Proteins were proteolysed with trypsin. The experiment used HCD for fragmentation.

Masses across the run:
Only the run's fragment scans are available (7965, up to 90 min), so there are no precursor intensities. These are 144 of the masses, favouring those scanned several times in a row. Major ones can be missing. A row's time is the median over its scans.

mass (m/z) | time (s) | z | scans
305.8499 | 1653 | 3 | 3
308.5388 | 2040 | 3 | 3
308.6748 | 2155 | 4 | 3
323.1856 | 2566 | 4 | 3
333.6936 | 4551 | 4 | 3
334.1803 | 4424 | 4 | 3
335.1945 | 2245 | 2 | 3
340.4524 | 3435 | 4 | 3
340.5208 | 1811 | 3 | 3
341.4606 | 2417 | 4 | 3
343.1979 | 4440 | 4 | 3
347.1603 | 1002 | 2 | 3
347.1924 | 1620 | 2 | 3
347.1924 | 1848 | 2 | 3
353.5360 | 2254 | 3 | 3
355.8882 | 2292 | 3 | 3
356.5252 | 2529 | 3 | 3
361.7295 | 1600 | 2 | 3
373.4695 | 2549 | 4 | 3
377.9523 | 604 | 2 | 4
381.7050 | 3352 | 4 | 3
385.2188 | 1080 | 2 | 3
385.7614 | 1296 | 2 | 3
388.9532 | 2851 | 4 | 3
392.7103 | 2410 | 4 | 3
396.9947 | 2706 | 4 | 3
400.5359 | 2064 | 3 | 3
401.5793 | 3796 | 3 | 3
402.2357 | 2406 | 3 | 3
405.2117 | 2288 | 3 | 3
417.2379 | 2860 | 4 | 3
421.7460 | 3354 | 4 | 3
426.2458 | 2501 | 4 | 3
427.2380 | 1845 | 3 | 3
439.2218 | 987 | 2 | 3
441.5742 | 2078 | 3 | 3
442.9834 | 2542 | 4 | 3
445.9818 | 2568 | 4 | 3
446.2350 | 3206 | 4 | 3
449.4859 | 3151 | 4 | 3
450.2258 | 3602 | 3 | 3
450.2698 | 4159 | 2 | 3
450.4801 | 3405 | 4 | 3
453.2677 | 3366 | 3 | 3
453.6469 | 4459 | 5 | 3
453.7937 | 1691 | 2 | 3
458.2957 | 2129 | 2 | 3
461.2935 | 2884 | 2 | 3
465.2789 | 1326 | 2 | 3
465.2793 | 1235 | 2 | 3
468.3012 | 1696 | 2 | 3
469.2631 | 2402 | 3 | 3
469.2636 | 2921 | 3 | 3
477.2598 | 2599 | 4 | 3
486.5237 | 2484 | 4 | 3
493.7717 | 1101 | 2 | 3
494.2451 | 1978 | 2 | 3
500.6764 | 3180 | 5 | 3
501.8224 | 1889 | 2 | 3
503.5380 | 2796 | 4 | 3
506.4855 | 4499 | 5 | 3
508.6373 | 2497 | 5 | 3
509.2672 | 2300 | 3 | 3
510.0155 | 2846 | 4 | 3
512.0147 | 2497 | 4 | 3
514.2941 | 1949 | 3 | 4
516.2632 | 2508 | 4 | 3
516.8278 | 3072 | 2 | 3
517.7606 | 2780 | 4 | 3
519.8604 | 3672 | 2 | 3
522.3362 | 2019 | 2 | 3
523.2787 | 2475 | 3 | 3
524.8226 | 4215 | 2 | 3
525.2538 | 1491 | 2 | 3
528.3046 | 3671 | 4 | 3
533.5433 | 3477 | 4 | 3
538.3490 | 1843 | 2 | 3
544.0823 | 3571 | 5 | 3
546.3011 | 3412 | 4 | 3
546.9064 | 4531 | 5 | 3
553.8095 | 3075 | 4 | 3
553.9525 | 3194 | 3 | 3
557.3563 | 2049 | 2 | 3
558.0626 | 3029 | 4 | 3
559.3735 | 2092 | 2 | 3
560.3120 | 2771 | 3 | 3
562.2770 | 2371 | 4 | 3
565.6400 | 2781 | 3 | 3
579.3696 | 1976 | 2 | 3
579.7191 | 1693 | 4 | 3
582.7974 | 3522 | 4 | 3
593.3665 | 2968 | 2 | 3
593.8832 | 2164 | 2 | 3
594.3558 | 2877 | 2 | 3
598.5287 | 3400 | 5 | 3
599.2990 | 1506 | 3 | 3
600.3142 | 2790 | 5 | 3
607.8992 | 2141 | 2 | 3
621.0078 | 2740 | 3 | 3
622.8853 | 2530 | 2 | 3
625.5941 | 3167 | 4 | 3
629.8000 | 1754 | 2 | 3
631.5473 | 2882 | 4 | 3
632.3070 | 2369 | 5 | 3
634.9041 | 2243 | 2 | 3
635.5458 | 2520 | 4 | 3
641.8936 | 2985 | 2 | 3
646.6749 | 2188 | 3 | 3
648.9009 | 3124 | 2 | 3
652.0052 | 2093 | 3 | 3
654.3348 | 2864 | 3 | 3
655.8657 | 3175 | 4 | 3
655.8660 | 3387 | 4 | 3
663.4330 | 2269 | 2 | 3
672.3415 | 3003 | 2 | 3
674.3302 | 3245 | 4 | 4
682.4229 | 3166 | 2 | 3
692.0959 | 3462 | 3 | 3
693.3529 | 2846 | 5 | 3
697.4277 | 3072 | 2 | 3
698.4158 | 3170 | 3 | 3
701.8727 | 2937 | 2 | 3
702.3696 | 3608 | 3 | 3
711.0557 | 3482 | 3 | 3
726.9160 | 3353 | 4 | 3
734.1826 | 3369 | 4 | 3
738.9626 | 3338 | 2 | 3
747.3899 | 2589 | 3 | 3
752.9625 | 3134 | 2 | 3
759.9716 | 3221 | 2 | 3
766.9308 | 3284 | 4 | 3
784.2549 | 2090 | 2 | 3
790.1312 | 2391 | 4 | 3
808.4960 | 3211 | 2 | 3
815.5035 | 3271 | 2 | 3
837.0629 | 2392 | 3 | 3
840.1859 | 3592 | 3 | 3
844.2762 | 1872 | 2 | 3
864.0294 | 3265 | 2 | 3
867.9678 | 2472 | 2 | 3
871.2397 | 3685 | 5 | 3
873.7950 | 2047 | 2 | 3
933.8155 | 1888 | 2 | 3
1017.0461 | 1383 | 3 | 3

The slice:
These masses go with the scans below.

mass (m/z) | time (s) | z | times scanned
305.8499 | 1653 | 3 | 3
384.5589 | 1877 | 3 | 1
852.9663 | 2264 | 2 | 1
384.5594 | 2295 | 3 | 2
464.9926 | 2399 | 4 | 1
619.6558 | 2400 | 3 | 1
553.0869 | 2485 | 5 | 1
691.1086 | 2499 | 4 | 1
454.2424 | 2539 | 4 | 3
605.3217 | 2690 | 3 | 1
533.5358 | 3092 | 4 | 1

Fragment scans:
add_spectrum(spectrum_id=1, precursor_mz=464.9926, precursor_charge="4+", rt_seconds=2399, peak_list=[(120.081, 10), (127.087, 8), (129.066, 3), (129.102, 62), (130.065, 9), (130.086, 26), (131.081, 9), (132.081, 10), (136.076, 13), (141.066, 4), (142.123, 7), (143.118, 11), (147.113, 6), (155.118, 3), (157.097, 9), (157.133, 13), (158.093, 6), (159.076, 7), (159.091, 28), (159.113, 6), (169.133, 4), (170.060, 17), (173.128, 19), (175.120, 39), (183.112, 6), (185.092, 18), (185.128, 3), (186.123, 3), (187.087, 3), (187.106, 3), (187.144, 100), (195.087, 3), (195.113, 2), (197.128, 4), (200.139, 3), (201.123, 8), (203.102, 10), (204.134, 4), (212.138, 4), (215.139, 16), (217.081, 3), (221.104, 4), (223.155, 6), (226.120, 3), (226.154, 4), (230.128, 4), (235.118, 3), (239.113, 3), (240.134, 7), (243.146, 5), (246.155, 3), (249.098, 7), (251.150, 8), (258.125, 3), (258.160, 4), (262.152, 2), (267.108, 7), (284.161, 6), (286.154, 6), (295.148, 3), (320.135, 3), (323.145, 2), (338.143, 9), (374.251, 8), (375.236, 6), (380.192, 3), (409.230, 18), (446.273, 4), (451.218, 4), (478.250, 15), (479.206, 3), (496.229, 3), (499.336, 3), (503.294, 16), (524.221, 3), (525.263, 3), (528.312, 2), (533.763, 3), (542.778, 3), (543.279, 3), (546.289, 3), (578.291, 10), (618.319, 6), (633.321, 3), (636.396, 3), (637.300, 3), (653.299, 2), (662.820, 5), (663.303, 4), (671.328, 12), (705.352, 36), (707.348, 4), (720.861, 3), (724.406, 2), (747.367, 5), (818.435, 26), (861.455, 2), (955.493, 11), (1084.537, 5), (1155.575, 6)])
Peptide call: TLTTVWAEHLSDEAKR - 0.99
Explained peaks: y1-NH3+ = 158.09, W immonium = 159.09, internal TV-CO = 173.13, y1+ = 175.12, internal TV-H2O = 183.11, internal TT-H2O = 185.09, a2+ = 187.14, b2-H2O+ = 197.13, internal AK = 200.14, internal TV = 201.12, internal TT = 203.10, b2+ = 215.14, internal HL-CO = 223.16, internal WA-CO = 230.13, internal EH-CO = 239.11, y4-H2O++ = 243.15, internal EH-H2O = 249.10, internal HL = 251.15, internal WA = 258.13, internal VW-CO = 258.16, internal EH = 267.11, internal VW = 286.15, internal AEH-H2O = 320.14, internal AEH = 338.14, y3+ = 374.25, internal EHL = 380.19, y8++ = 478.25, y4+ = 503.29, internal WAEH = 524.22, y9-H2O++ = 533.76, y9++ = 542.78, y9++ isotope = 543.28, y10++ = 578.29, y5+ = 618.32, y11-NH3++ = 662.82, y11++ = 671.33, y6+ = 705.35, y12++ = 720.86, y7+ = 818.44, y8+ = 955.49, y9+ = 1084.54, y10+ = 1155.58

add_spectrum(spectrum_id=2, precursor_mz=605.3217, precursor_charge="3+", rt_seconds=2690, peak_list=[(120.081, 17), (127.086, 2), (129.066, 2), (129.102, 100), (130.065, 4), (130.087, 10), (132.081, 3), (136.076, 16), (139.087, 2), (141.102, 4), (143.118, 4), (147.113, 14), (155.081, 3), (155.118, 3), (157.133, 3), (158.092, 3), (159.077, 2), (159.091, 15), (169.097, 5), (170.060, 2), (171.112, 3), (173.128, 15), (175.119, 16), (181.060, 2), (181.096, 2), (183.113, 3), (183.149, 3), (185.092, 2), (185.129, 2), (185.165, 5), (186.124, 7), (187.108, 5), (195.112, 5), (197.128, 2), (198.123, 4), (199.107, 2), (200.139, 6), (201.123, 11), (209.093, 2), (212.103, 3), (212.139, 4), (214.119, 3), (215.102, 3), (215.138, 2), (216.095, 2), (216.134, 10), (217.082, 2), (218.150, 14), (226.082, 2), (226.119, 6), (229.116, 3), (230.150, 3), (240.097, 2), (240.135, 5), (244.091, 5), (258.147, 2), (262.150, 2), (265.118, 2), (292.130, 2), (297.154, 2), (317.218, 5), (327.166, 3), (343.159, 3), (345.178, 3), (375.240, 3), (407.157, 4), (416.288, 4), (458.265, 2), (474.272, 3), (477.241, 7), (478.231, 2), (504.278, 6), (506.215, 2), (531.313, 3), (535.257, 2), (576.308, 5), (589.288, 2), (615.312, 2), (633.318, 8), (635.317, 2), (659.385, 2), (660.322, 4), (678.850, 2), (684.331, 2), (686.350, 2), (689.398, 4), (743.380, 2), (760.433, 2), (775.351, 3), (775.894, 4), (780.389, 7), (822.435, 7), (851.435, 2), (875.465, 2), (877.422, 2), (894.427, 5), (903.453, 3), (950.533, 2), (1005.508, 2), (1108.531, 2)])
Peptide call: ISKEYGWKYQDVVAK - 0.99
Explained peaks: y1-H2O+ = 129.10, y1-NH3+ = 130.09, Y immonium = 136.08, y1+ = 147.11, W immonium = 159.09, a2+ = 173.13, b2-H2O+ = 183.11, y2-H2O+ = 200.14, b2+ = 201.12, y2+ = 218.15, y3+ = 317.22, internal SKE-H2O = 327.17, internal QDV = 343.16, internal SKE = 345.18, internal YQD = 407.16, y4+ = 416.29, b4+ = 458.27, internal KEYG = 478.23, y5+ = 531.31, b10-H2O++ = 633.32, y11++ = 678.85, y12++ = 743.38, y7+ = 822.44, y8+ = 950.53

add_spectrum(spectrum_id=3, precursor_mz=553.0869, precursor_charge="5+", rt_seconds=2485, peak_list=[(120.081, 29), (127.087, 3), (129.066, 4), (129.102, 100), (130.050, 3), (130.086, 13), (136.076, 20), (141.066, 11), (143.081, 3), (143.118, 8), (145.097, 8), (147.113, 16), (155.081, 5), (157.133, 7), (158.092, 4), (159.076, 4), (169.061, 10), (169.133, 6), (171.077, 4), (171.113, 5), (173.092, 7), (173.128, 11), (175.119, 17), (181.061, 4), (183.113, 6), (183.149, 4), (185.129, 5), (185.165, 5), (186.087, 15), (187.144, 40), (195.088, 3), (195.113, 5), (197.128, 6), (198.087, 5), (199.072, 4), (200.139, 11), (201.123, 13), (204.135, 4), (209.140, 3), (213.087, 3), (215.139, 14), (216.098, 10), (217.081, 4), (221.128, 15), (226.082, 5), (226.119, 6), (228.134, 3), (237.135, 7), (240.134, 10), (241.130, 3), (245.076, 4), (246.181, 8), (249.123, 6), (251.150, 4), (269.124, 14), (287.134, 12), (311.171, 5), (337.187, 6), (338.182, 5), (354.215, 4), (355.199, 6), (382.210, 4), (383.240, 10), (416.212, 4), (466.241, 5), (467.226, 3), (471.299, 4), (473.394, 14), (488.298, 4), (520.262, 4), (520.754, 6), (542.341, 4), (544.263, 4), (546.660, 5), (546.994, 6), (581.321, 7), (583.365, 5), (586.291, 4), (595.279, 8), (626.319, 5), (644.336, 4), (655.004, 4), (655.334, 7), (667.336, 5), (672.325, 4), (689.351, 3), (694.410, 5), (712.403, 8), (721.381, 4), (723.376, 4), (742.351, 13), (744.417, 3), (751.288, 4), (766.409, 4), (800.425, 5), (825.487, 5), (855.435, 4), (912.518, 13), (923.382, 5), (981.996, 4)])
Peptide call: ANTIATNLSNYRDDTAKSLESIHVK - 0.90
Explained peaks: y1-H2O+ = 129.10, y1-NH3+ = 130.09, Y immonium = 136.08, y1+ = 147.11, a2+ = 158.09, b2-NH3+ = 169.06, b2+ = 186.09, y2+ = 246.18, b3-H2O+ = 269.12, b3+ = 287.13, internal SIH = 338.18, b4-H2O+ = 382.21, y3+ = 383.24, internal TNLS = 416.21, internal ESIH = 467.23, y17+++ = 655.00, y17+++ isotope = 655.33, y6+ = 712.40, y7+ = 825.49, y8+ = 912.52, y17++ = 982.00

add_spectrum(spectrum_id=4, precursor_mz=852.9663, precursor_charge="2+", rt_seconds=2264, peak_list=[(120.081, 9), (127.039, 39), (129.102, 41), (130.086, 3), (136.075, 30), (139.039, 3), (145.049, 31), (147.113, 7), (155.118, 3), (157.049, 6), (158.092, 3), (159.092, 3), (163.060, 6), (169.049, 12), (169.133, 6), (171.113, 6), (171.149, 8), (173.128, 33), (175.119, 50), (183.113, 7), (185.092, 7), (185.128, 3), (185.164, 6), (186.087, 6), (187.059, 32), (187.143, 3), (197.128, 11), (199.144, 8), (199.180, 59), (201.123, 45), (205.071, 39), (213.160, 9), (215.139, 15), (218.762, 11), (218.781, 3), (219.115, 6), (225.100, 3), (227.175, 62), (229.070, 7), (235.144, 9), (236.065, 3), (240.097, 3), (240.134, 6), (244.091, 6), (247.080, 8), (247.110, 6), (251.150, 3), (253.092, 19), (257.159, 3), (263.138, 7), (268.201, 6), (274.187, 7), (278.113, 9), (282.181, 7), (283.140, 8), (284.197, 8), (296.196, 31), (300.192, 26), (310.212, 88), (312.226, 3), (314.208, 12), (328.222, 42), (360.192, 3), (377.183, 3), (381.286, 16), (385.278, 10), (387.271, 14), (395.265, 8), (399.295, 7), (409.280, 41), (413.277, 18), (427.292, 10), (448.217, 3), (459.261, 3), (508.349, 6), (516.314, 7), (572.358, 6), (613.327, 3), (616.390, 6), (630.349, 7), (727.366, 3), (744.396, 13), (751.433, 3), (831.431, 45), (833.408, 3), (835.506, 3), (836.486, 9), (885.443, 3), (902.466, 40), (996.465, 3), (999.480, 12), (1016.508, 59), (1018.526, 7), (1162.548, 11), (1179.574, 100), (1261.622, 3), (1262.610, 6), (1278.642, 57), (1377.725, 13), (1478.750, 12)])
Peptide call: ILTVVYNASNNELVR - 0.99
Explained peaks: Y immonium = 136.08, y1-NH3+ = 158.09, internal VV-CO = 171.15, internal TV-CO = 173.13, y1+ = 175.12, internal TV-H2O = 183.11, internal LV-CO = 185.16, internal NA = 186.09, internal LT-CO = 187.14, internal LT-H2O = 197.13, internal VV = 199.14, a2+ = 199.18, internal TV = 201.12, internal LV = 213.16, internal LT = 215.14, b2+ = 227.18, internal VY-CO = 235.14, internal NE = 244.09, y2-NH3+ = 257.16, internal VY = 263.14, y2+ = 274.19, internal YN = 278.11, internal TVV-H2O = 282.18, internal LTV-H2O = 296.20, internal TVV = 300.19, b3-H2O+ = 310.21, internal LTV = 314.21, b3+ = 328.22, internal VYN = 377.18, y3+ = 387.27, a4+ = 399.30, b4-H2O+ = 409.28, internal LTVV = 413.28, b4+ = 427.29, internal VYNA = 448.22, b5-H2O+ = 508.35, y4+ = 516.31, y5-NH3+ = 613.33, y6-NH3+ = 727.37, y6+ = 744.40, y7+ = 831.43, y8-NH3+ = 885.44, y8+ = 902.47, y9-NH3+ = 999.48, y9+ = 1016.51, y10-NH3+ = 1162.55, y10+ = 1179.57, y11-NH3+ = 1261.62, y11+ = 1278.64, y13+ = 1478.75

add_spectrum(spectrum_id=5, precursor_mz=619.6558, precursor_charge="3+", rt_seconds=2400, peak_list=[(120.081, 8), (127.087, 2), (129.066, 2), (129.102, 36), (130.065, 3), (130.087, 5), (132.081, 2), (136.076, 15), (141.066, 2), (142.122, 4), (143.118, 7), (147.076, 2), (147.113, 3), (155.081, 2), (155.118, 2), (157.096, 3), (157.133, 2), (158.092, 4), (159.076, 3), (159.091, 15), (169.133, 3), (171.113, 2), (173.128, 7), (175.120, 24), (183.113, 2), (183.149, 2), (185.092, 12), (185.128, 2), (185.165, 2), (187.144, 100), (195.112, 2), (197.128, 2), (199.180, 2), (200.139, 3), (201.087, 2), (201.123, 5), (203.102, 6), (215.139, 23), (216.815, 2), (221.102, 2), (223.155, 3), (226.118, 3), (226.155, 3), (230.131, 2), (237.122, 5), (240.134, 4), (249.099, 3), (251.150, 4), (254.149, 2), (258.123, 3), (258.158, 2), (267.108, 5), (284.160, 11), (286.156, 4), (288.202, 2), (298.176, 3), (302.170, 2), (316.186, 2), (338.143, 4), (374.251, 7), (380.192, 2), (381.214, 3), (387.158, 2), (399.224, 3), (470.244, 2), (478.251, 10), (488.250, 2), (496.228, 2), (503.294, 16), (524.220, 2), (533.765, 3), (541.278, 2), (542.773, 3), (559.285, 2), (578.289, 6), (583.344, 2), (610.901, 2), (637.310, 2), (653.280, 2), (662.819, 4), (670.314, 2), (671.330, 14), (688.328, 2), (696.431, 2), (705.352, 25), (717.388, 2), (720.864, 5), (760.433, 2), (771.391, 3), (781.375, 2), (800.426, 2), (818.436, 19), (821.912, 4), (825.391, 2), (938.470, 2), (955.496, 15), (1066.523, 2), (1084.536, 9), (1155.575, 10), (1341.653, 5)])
Same neutral mass as scan 1, at another charge and at about the same time. The peaks in common include scan 1's y8+, y8++, y9+, y9++, y10+, y10++, y11++ and y12++.
Peptide call: TLTTVWAEHLSDEAKR - 0.99
Explained peaks: y1-NH3+ = 158.09, W immonium = 159.09, internal TV-CO = 173.13, y1+ = 175.12, internal TV-H2O = 183.11, internal TT-H2O = 185.09, a2+ = 187.14, b2-H2O+ = 197.13, internal AK = 200.14, internal AE = 201.09, internal TV = 201.12, internal TT = 203.10, b2+ = 215.14, internal HL-CO = 223.16, internal WA-CO = 230.13, internal EH-H2O = 249.10, internal HL = 251.15, internal WA = 258.12, internal VW-CO = 258.16, internal EH = 267.11, internal TTV-H2O = 284.16, internal VW = 286.16, b3-H2O+ = 298.18, internal TTV = 302.17, b3+ = 316.19, internal AEH = 338.14, y3+ = 374.25, internal EHL = 380.19, b4-H2O+ = 399.22, y8++ = 478.25, internal TTVW = 488.25, y4+ = 503.29, y9-H2O++ = 533.77, y9++ = 542.77, y10++ = 578.29, y11-NH3++ = 662.82, y11++ = 671.33, y6-NH3+ = 688.33, y6+ = 705.35, y12++ = 720.86, y13++ = 771.39, y7-H2O+ = 800.43, y7+ = 818.44, y14++ = 821.91, y8-NH3+ = 938.47, y8+ = 955.50, y9-H2O+ = 1066.52, y9+ = 1084.54, y10+ = 1155.58, y11+ = 1341.65

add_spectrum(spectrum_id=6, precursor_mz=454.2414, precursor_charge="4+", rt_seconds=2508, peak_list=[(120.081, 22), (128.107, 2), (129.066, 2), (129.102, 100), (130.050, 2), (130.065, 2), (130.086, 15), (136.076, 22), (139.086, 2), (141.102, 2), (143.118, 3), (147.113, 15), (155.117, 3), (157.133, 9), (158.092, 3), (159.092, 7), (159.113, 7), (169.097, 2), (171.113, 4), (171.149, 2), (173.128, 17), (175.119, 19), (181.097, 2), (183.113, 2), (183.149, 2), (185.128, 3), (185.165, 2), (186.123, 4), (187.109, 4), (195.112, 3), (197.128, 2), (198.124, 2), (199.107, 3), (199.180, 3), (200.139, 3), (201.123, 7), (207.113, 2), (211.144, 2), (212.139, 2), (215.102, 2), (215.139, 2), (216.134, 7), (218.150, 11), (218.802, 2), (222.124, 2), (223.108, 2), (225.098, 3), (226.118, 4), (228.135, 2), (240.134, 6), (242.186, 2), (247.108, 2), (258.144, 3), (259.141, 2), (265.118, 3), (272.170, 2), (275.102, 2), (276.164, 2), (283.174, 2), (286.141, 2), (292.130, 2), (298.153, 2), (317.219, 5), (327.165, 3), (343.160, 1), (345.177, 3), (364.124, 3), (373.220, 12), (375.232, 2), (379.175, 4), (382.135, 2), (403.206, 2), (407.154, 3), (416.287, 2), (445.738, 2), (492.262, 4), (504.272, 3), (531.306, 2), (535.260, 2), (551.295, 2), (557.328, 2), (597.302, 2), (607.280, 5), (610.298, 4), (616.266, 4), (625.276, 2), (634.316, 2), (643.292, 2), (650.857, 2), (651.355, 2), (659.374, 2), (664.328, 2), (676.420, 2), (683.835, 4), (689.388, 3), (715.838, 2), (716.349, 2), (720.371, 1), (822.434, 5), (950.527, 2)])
The same neutral mass as scan 2, at another charge, but 3 min earlier. Recurring here: that scan's b2+, y1+, y2+, y3+, y4+, y7+ and y8+.
Peptide call: ISKEYGWKYQDVVAK - 0.99
Explained peaks: y1-H2O+ = 129.10, y1-NH3+ = 130.09, Y immonium = 136.08, y1+ = 147.11, W immonium = 159.09, y3++ = 159.11, a2+ = 173.13, b2-H2O+ = 183.11, y2-H2O+ = 200.14, b2+ = 201.12, y2+ = 218.15, y3+ = 317.22, internal SKE-H2O = 327.17, internal QDV = 343.16, internal SKE = 345.18, y7-NH3++ = 403.21, internal YQD = 407.15, y4+ = 416.29, y6+ = 659.37, y7+ = 822.43, y8+ = 950.53

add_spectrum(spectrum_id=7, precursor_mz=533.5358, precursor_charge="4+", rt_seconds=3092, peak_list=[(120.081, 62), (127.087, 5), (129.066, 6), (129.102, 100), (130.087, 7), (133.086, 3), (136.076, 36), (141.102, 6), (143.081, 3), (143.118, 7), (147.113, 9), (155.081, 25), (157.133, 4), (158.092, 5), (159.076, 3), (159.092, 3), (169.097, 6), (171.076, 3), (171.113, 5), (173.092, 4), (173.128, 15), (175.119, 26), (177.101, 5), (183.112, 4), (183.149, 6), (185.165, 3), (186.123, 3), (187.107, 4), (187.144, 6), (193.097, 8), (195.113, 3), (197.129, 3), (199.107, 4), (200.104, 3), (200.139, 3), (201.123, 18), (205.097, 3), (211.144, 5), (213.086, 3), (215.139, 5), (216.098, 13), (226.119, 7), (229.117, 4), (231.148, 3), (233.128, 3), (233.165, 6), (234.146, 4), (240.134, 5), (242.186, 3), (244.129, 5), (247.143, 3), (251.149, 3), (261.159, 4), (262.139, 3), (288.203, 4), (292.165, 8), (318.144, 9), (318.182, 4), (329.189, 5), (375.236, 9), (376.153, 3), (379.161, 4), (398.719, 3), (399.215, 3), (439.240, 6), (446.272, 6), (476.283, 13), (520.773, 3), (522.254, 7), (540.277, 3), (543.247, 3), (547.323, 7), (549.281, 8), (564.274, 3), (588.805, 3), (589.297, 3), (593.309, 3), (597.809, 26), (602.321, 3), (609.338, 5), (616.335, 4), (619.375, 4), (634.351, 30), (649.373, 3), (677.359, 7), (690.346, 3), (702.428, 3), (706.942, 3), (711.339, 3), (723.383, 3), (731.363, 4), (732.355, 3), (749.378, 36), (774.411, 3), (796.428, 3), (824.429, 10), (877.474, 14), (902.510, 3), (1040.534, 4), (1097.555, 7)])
Peptide call: TNYKGIFLPGYKDSATSLR - 0.99
Explained peaks: F immonium = 120.08, internal PG-CO = 127.09, Y immonium = 136.08, internal GI-CO = 143.12, internal PG = 155.08, y1-NH3+ = 158.09, internal SA = 159.08, internal GI = 171.11, internal AT = 173.09, internal SL-CO = 173.13, y1+ = 175.12, internal SL-H2O = 183.11, internal LP-CO = 183.15, internal KG = 186.12, internal SL = 201.12, internal LP = 211.14, b2+ = 216.10, internal IF-CO = 233.17, internal KD = 244.13, internal IF = 261.16, y2+ = 288.20, internal YK = 292.17, internal PGY = 318.14, internal GIF = 318.18, y3+ = 375.24, b3+ = 379.16, y8++ = 439.24, y4+ = 476.28, y9++ = 520.77, y10-H2O++ = 540.28, y5+ = 547.32, y10++ = 549.28, b5+ = 564.27, y11-H2O++ = 588.81, y11-NH3++ = 589.30, y11++ = 597.81, y6-H2O+ = 616.34, y6+ = 634.35, b6+ = 677.36, y7-H2O+ = 731.36, y7-NH3+ = 732.36, y7+ = 749.38, b7+ = 824.43, y8+ = 877.47, y9+ = 1040.53, y10+ = 1097.56

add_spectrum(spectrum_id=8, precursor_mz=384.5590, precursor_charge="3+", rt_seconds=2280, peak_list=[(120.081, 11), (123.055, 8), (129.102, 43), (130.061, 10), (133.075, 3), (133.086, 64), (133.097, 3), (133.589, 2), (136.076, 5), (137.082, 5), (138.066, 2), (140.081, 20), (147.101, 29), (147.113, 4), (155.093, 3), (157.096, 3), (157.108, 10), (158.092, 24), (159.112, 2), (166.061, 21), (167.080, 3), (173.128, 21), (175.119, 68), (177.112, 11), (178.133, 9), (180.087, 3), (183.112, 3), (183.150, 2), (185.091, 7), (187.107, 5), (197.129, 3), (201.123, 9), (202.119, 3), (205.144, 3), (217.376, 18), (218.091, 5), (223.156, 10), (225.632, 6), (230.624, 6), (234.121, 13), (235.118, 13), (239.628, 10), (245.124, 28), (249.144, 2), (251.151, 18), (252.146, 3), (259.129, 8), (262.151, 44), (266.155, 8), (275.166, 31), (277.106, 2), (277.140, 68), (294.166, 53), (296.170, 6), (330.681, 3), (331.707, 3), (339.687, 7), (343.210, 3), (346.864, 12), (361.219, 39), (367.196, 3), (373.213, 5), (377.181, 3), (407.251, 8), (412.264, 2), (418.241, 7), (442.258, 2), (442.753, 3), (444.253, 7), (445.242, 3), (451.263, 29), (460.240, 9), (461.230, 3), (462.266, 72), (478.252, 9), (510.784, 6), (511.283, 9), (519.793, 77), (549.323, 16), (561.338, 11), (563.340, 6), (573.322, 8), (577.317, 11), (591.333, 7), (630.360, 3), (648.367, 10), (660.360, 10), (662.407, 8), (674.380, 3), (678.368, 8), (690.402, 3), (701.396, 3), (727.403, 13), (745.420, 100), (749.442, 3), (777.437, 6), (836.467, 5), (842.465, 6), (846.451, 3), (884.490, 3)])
Peptide call: IHRPSVTVSR - 0.99
Explained peaks: internal PS-CO = 157.10, y1-H2O+ = 157.11, y1-NH3+ = 158.09, internal SV-CO = 159.11, internal PS-H2O = 167.08, internal VT-CO = 173.13, y1+ = 175.12, internal VT-H2O = 183.11, internal PS = 185.09, internal SV = 187.11, internal VT = 201.12, a2+ = 223.16, y2-NH3+ = 245.12, y7+++ = 249.14, b2+ = 251.15, y2+ = 262.15, internal HR = 294.17, b5++ = 296.17, y3-H2O+ = 343.21, y9+++ = 346.86, y3+ = 361.22, y7++ = 373.21, b3+ = 407.25, y8-H2O++ = 442.26, y8-NH3++ = 442.75, y4-H2O+ = 444.25, y4-NH3+ = 445.24, y8++ = 451.26, y4+ = 462.27, internal HRPS = 478.25, y9-H2O++ = 510.78, y9-NH3++ = 511.28, y9++ = 519.79, y5+ = 561.34, a5+ = 563.34, b5-H2O+ = 573.32, b5+ = 591.33, y6-H2O+ = 630.36, y6+ = 648.37, a6+ = 662.41, b6+ = 690.40, y7-H2O+ = 727.40, y7+ = 745.42, y8-NH3+ = 884.49

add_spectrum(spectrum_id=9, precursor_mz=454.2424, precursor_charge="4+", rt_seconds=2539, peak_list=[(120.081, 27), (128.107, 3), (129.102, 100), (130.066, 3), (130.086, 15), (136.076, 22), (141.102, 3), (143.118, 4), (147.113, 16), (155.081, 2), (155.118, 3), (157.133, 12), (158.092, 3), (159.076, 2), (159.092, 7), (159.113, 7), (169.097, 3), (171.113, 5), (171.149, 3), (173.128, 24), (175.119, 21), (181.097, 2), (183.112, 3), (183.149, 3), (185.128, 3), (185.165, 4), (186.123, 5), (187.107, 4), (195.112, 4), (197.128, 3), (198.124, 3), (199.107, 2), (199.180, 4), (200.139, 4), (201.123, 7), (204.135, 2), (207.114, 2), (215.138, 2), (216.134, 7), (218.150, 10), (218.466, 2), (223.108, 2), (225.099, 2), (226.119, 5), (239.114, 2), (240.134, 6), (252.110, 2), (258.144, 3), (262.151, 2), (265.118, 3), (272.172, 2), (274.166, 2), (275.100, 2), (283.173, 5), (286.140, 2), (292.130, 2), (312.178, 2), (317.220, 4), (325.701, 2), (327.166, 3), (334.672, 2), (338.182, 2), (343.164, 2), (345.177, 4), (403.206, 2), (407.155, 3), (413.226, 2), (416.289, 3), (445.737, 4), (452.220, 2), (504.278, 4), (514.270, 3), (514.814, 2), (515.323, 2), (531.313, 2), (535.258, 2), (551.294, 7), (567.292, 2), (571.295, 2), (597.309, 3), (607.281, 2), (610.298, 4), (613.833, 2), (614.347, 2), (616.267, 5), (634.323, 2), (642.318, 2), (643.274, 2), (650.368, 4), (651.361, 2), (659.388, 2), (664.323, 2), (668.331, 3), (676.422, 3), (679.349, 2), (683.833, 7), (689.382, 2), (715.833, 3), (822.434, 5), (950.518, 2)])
The same neutral mass as scan 2, at another charge, but 3 min earlier. Recurring here: scan 2's b2+, y1+, y2+, y3+, y4+, y5+, y7+ and y8+.
Peptide call: ISKEYGWKYQDVVAK - 0.99
Explained peaks: y1-H2O+ = 129.10, y1-NH3+ = 130.09, Y immonium = 136.08, y1+ = 147.11, W immonium = 159.09, y3++ = 159.11, a2+ = 173.13, b2-H2O+ = 183.11, y2-H2O+ = 200.14, b2+ = 201.12, y2+ = 218.15, y3+ = 317.22, internal SKE-H2O = 327.17, internal SKE = 345.18, y7-NH3++ = 403.21, internal YQD = 407.16, y4+ = 416.29, y5+ = 531.31, y10++ = 597.31, b10++ = 642.32, y7+ = 822.43, y8+ = 950.52

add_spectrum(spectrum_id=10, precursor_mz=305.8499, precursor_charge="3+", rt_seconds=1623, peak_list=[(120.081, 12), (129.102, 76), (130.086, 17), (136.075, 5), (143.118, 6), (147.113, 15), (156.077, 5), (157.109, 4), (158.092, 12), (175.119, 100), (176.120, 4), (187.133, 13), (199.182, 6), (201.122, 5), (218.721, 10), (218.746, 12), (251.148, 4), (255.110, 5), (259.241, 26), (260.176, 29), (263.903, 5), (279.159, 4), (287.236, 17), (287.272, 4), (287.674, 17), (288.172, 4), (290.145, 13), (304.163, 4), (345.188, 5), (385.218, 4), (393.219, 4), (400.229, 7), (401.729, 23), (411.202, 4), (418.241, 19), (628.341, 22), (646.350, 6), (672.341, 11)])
Peptide call: unidentified

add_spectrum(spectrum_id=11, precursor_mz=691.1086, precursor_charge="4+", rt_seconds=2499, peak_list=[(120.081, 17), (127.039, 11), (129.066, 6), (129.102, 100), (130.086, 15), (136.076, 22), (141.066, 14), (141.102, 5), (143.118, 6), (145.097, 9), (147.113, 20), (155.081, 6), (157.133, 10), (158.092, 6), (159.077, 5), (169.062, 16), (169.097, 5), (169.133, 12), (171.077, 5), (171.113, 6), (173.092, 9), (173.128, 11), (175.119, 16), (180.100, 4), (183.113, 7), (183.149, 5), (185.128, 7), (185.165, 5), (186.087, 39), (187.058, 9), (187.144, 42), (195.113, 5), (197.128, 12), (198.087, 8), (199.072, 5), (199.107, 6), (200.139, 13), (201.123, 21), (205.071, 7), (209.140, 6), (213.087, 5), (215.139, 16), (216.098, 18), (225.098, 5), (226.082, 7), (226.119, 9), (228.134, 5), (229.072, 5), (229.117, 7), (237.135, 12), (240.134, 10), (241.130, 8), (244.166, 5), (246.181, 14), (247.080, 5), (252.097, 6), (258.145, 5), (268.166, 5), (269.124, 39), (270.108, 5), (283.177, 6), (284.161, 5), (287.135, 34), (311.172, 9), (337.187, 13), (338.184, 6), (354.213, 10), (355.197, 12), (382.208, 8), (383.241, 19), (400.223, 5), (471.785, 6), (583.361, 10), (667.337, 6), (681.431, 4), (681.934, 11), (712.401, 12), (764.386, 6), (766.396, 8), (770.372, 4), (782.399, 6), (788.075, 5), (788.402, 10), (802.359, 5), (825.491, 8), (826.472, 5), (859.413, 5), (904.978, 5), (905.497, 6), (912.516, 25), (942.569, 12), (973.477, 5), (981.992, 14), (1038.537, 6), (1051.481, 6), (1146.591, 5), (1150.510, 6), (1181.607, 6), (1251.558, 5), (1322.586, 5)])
Same neutral mass as scan 3, in a different charge state and at about the same time. The peaks in common include scan 3's b3+, y1+, y2+, y3+, y6+, y7+, y8+ and y17++.
Peptide call: ANTIATNLSNYRDDTAKSLESIHVK - 0.99
Explained peaks: y1-H2O+ = 129.10, y1-NH3+ = 130.09, Y immonium = 136.08, y1+ = 147.11, a2+ = 158.09, b2-NH3+ = 169.06, b2+ = 186.09, y2+ = 246.18, b3-H2O+ = 269.12, b3-NH3+ = 270.11, y5-H2O++ = 283.18, b3+ = 287.14, internal SIH = 338.18, b4-H2O+ = 382.21, y3+ = 383.24, b4+ = 400.22, y5+ = 583.36, y6+ = 712.40, y20+++ = 764.39, b8-NH3+ = 782.40, y21+++ = 788.08, y21+++ isotope = 788.40, y7+ = 825.49, y8+ = 912.52, y17-NH3++ = 973.48, y17++ = 981.99, y18++ = 1038.54, y21++ = 1181.61

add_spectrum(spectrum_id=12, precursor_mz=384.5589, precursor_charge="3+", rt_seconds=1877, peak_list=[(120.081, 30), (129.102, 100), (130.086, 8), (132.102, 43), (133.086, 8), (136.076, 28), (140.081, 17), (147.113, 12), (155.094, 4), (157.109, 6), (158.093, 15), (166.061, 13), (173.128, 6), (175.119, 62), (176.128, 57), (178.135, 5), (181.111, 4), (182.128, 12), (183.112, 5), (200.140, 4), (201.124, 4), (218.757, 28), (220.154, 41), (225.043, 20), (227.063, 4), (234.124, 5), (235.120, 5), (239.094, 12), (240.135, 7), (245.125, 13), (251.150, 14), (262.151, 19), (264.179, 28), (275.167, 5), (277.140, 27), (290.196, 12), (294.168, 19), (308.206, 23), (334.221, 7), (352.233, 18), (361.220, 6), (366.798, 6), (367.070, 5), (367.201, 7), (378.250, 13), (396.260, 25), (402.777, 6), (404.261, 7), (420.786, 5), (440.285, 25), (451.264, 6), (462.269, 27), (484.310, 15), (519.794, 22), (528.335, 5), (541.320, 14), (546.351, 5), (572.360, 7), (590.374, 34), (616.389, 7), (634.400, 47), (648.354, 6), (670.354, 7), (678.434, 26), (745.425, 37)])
Same precursor as scan 8, but 7 min earlier. The peaks in common include scan 8's b2+, y1+, y2+, y3+, y4+, y7+, y8++ and y9++.
Peptide call: IHRPSVTVSR - 0.99
Explained peaks: y1-H2O+ = 157.11, y1-NH3+ = 158.09, y1+ = 175.12, y3++ = 181.11, y2-NH3+ = 245.13, b2+ = 251.15, y2+ = 262.15, y3+ = 361.22, y8++ = 451.26, y4+ = 462.27, y9++ = 519.79, y7+ = 745.43

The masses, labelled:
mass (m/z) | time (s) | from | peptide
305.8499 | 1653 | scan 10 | not assigned
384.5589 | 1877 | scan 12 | IHRPSVTVSR
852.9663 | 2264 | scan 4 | ILTVVYNASNNELVR
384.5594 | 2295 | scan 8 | IHRPSVTVSR
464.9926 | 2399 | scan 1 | TLTTVWAEHLSDEAKR
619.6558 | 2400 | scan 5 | TLTTVWAEHLSDEAKR
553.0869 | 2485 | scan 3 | ANTIATNLSNYRDDTAKSLESIHVK
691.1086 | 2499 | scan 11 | ANTIATNLSNYRDDTAKSLESIHVK
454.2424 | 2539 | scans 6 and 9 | ISKEYGWKYQDVVAK
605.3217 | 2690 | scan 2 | ISKEYGWKYQDVVAK
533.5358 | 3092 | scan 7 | TNYKGIFLPGYKDSATSLR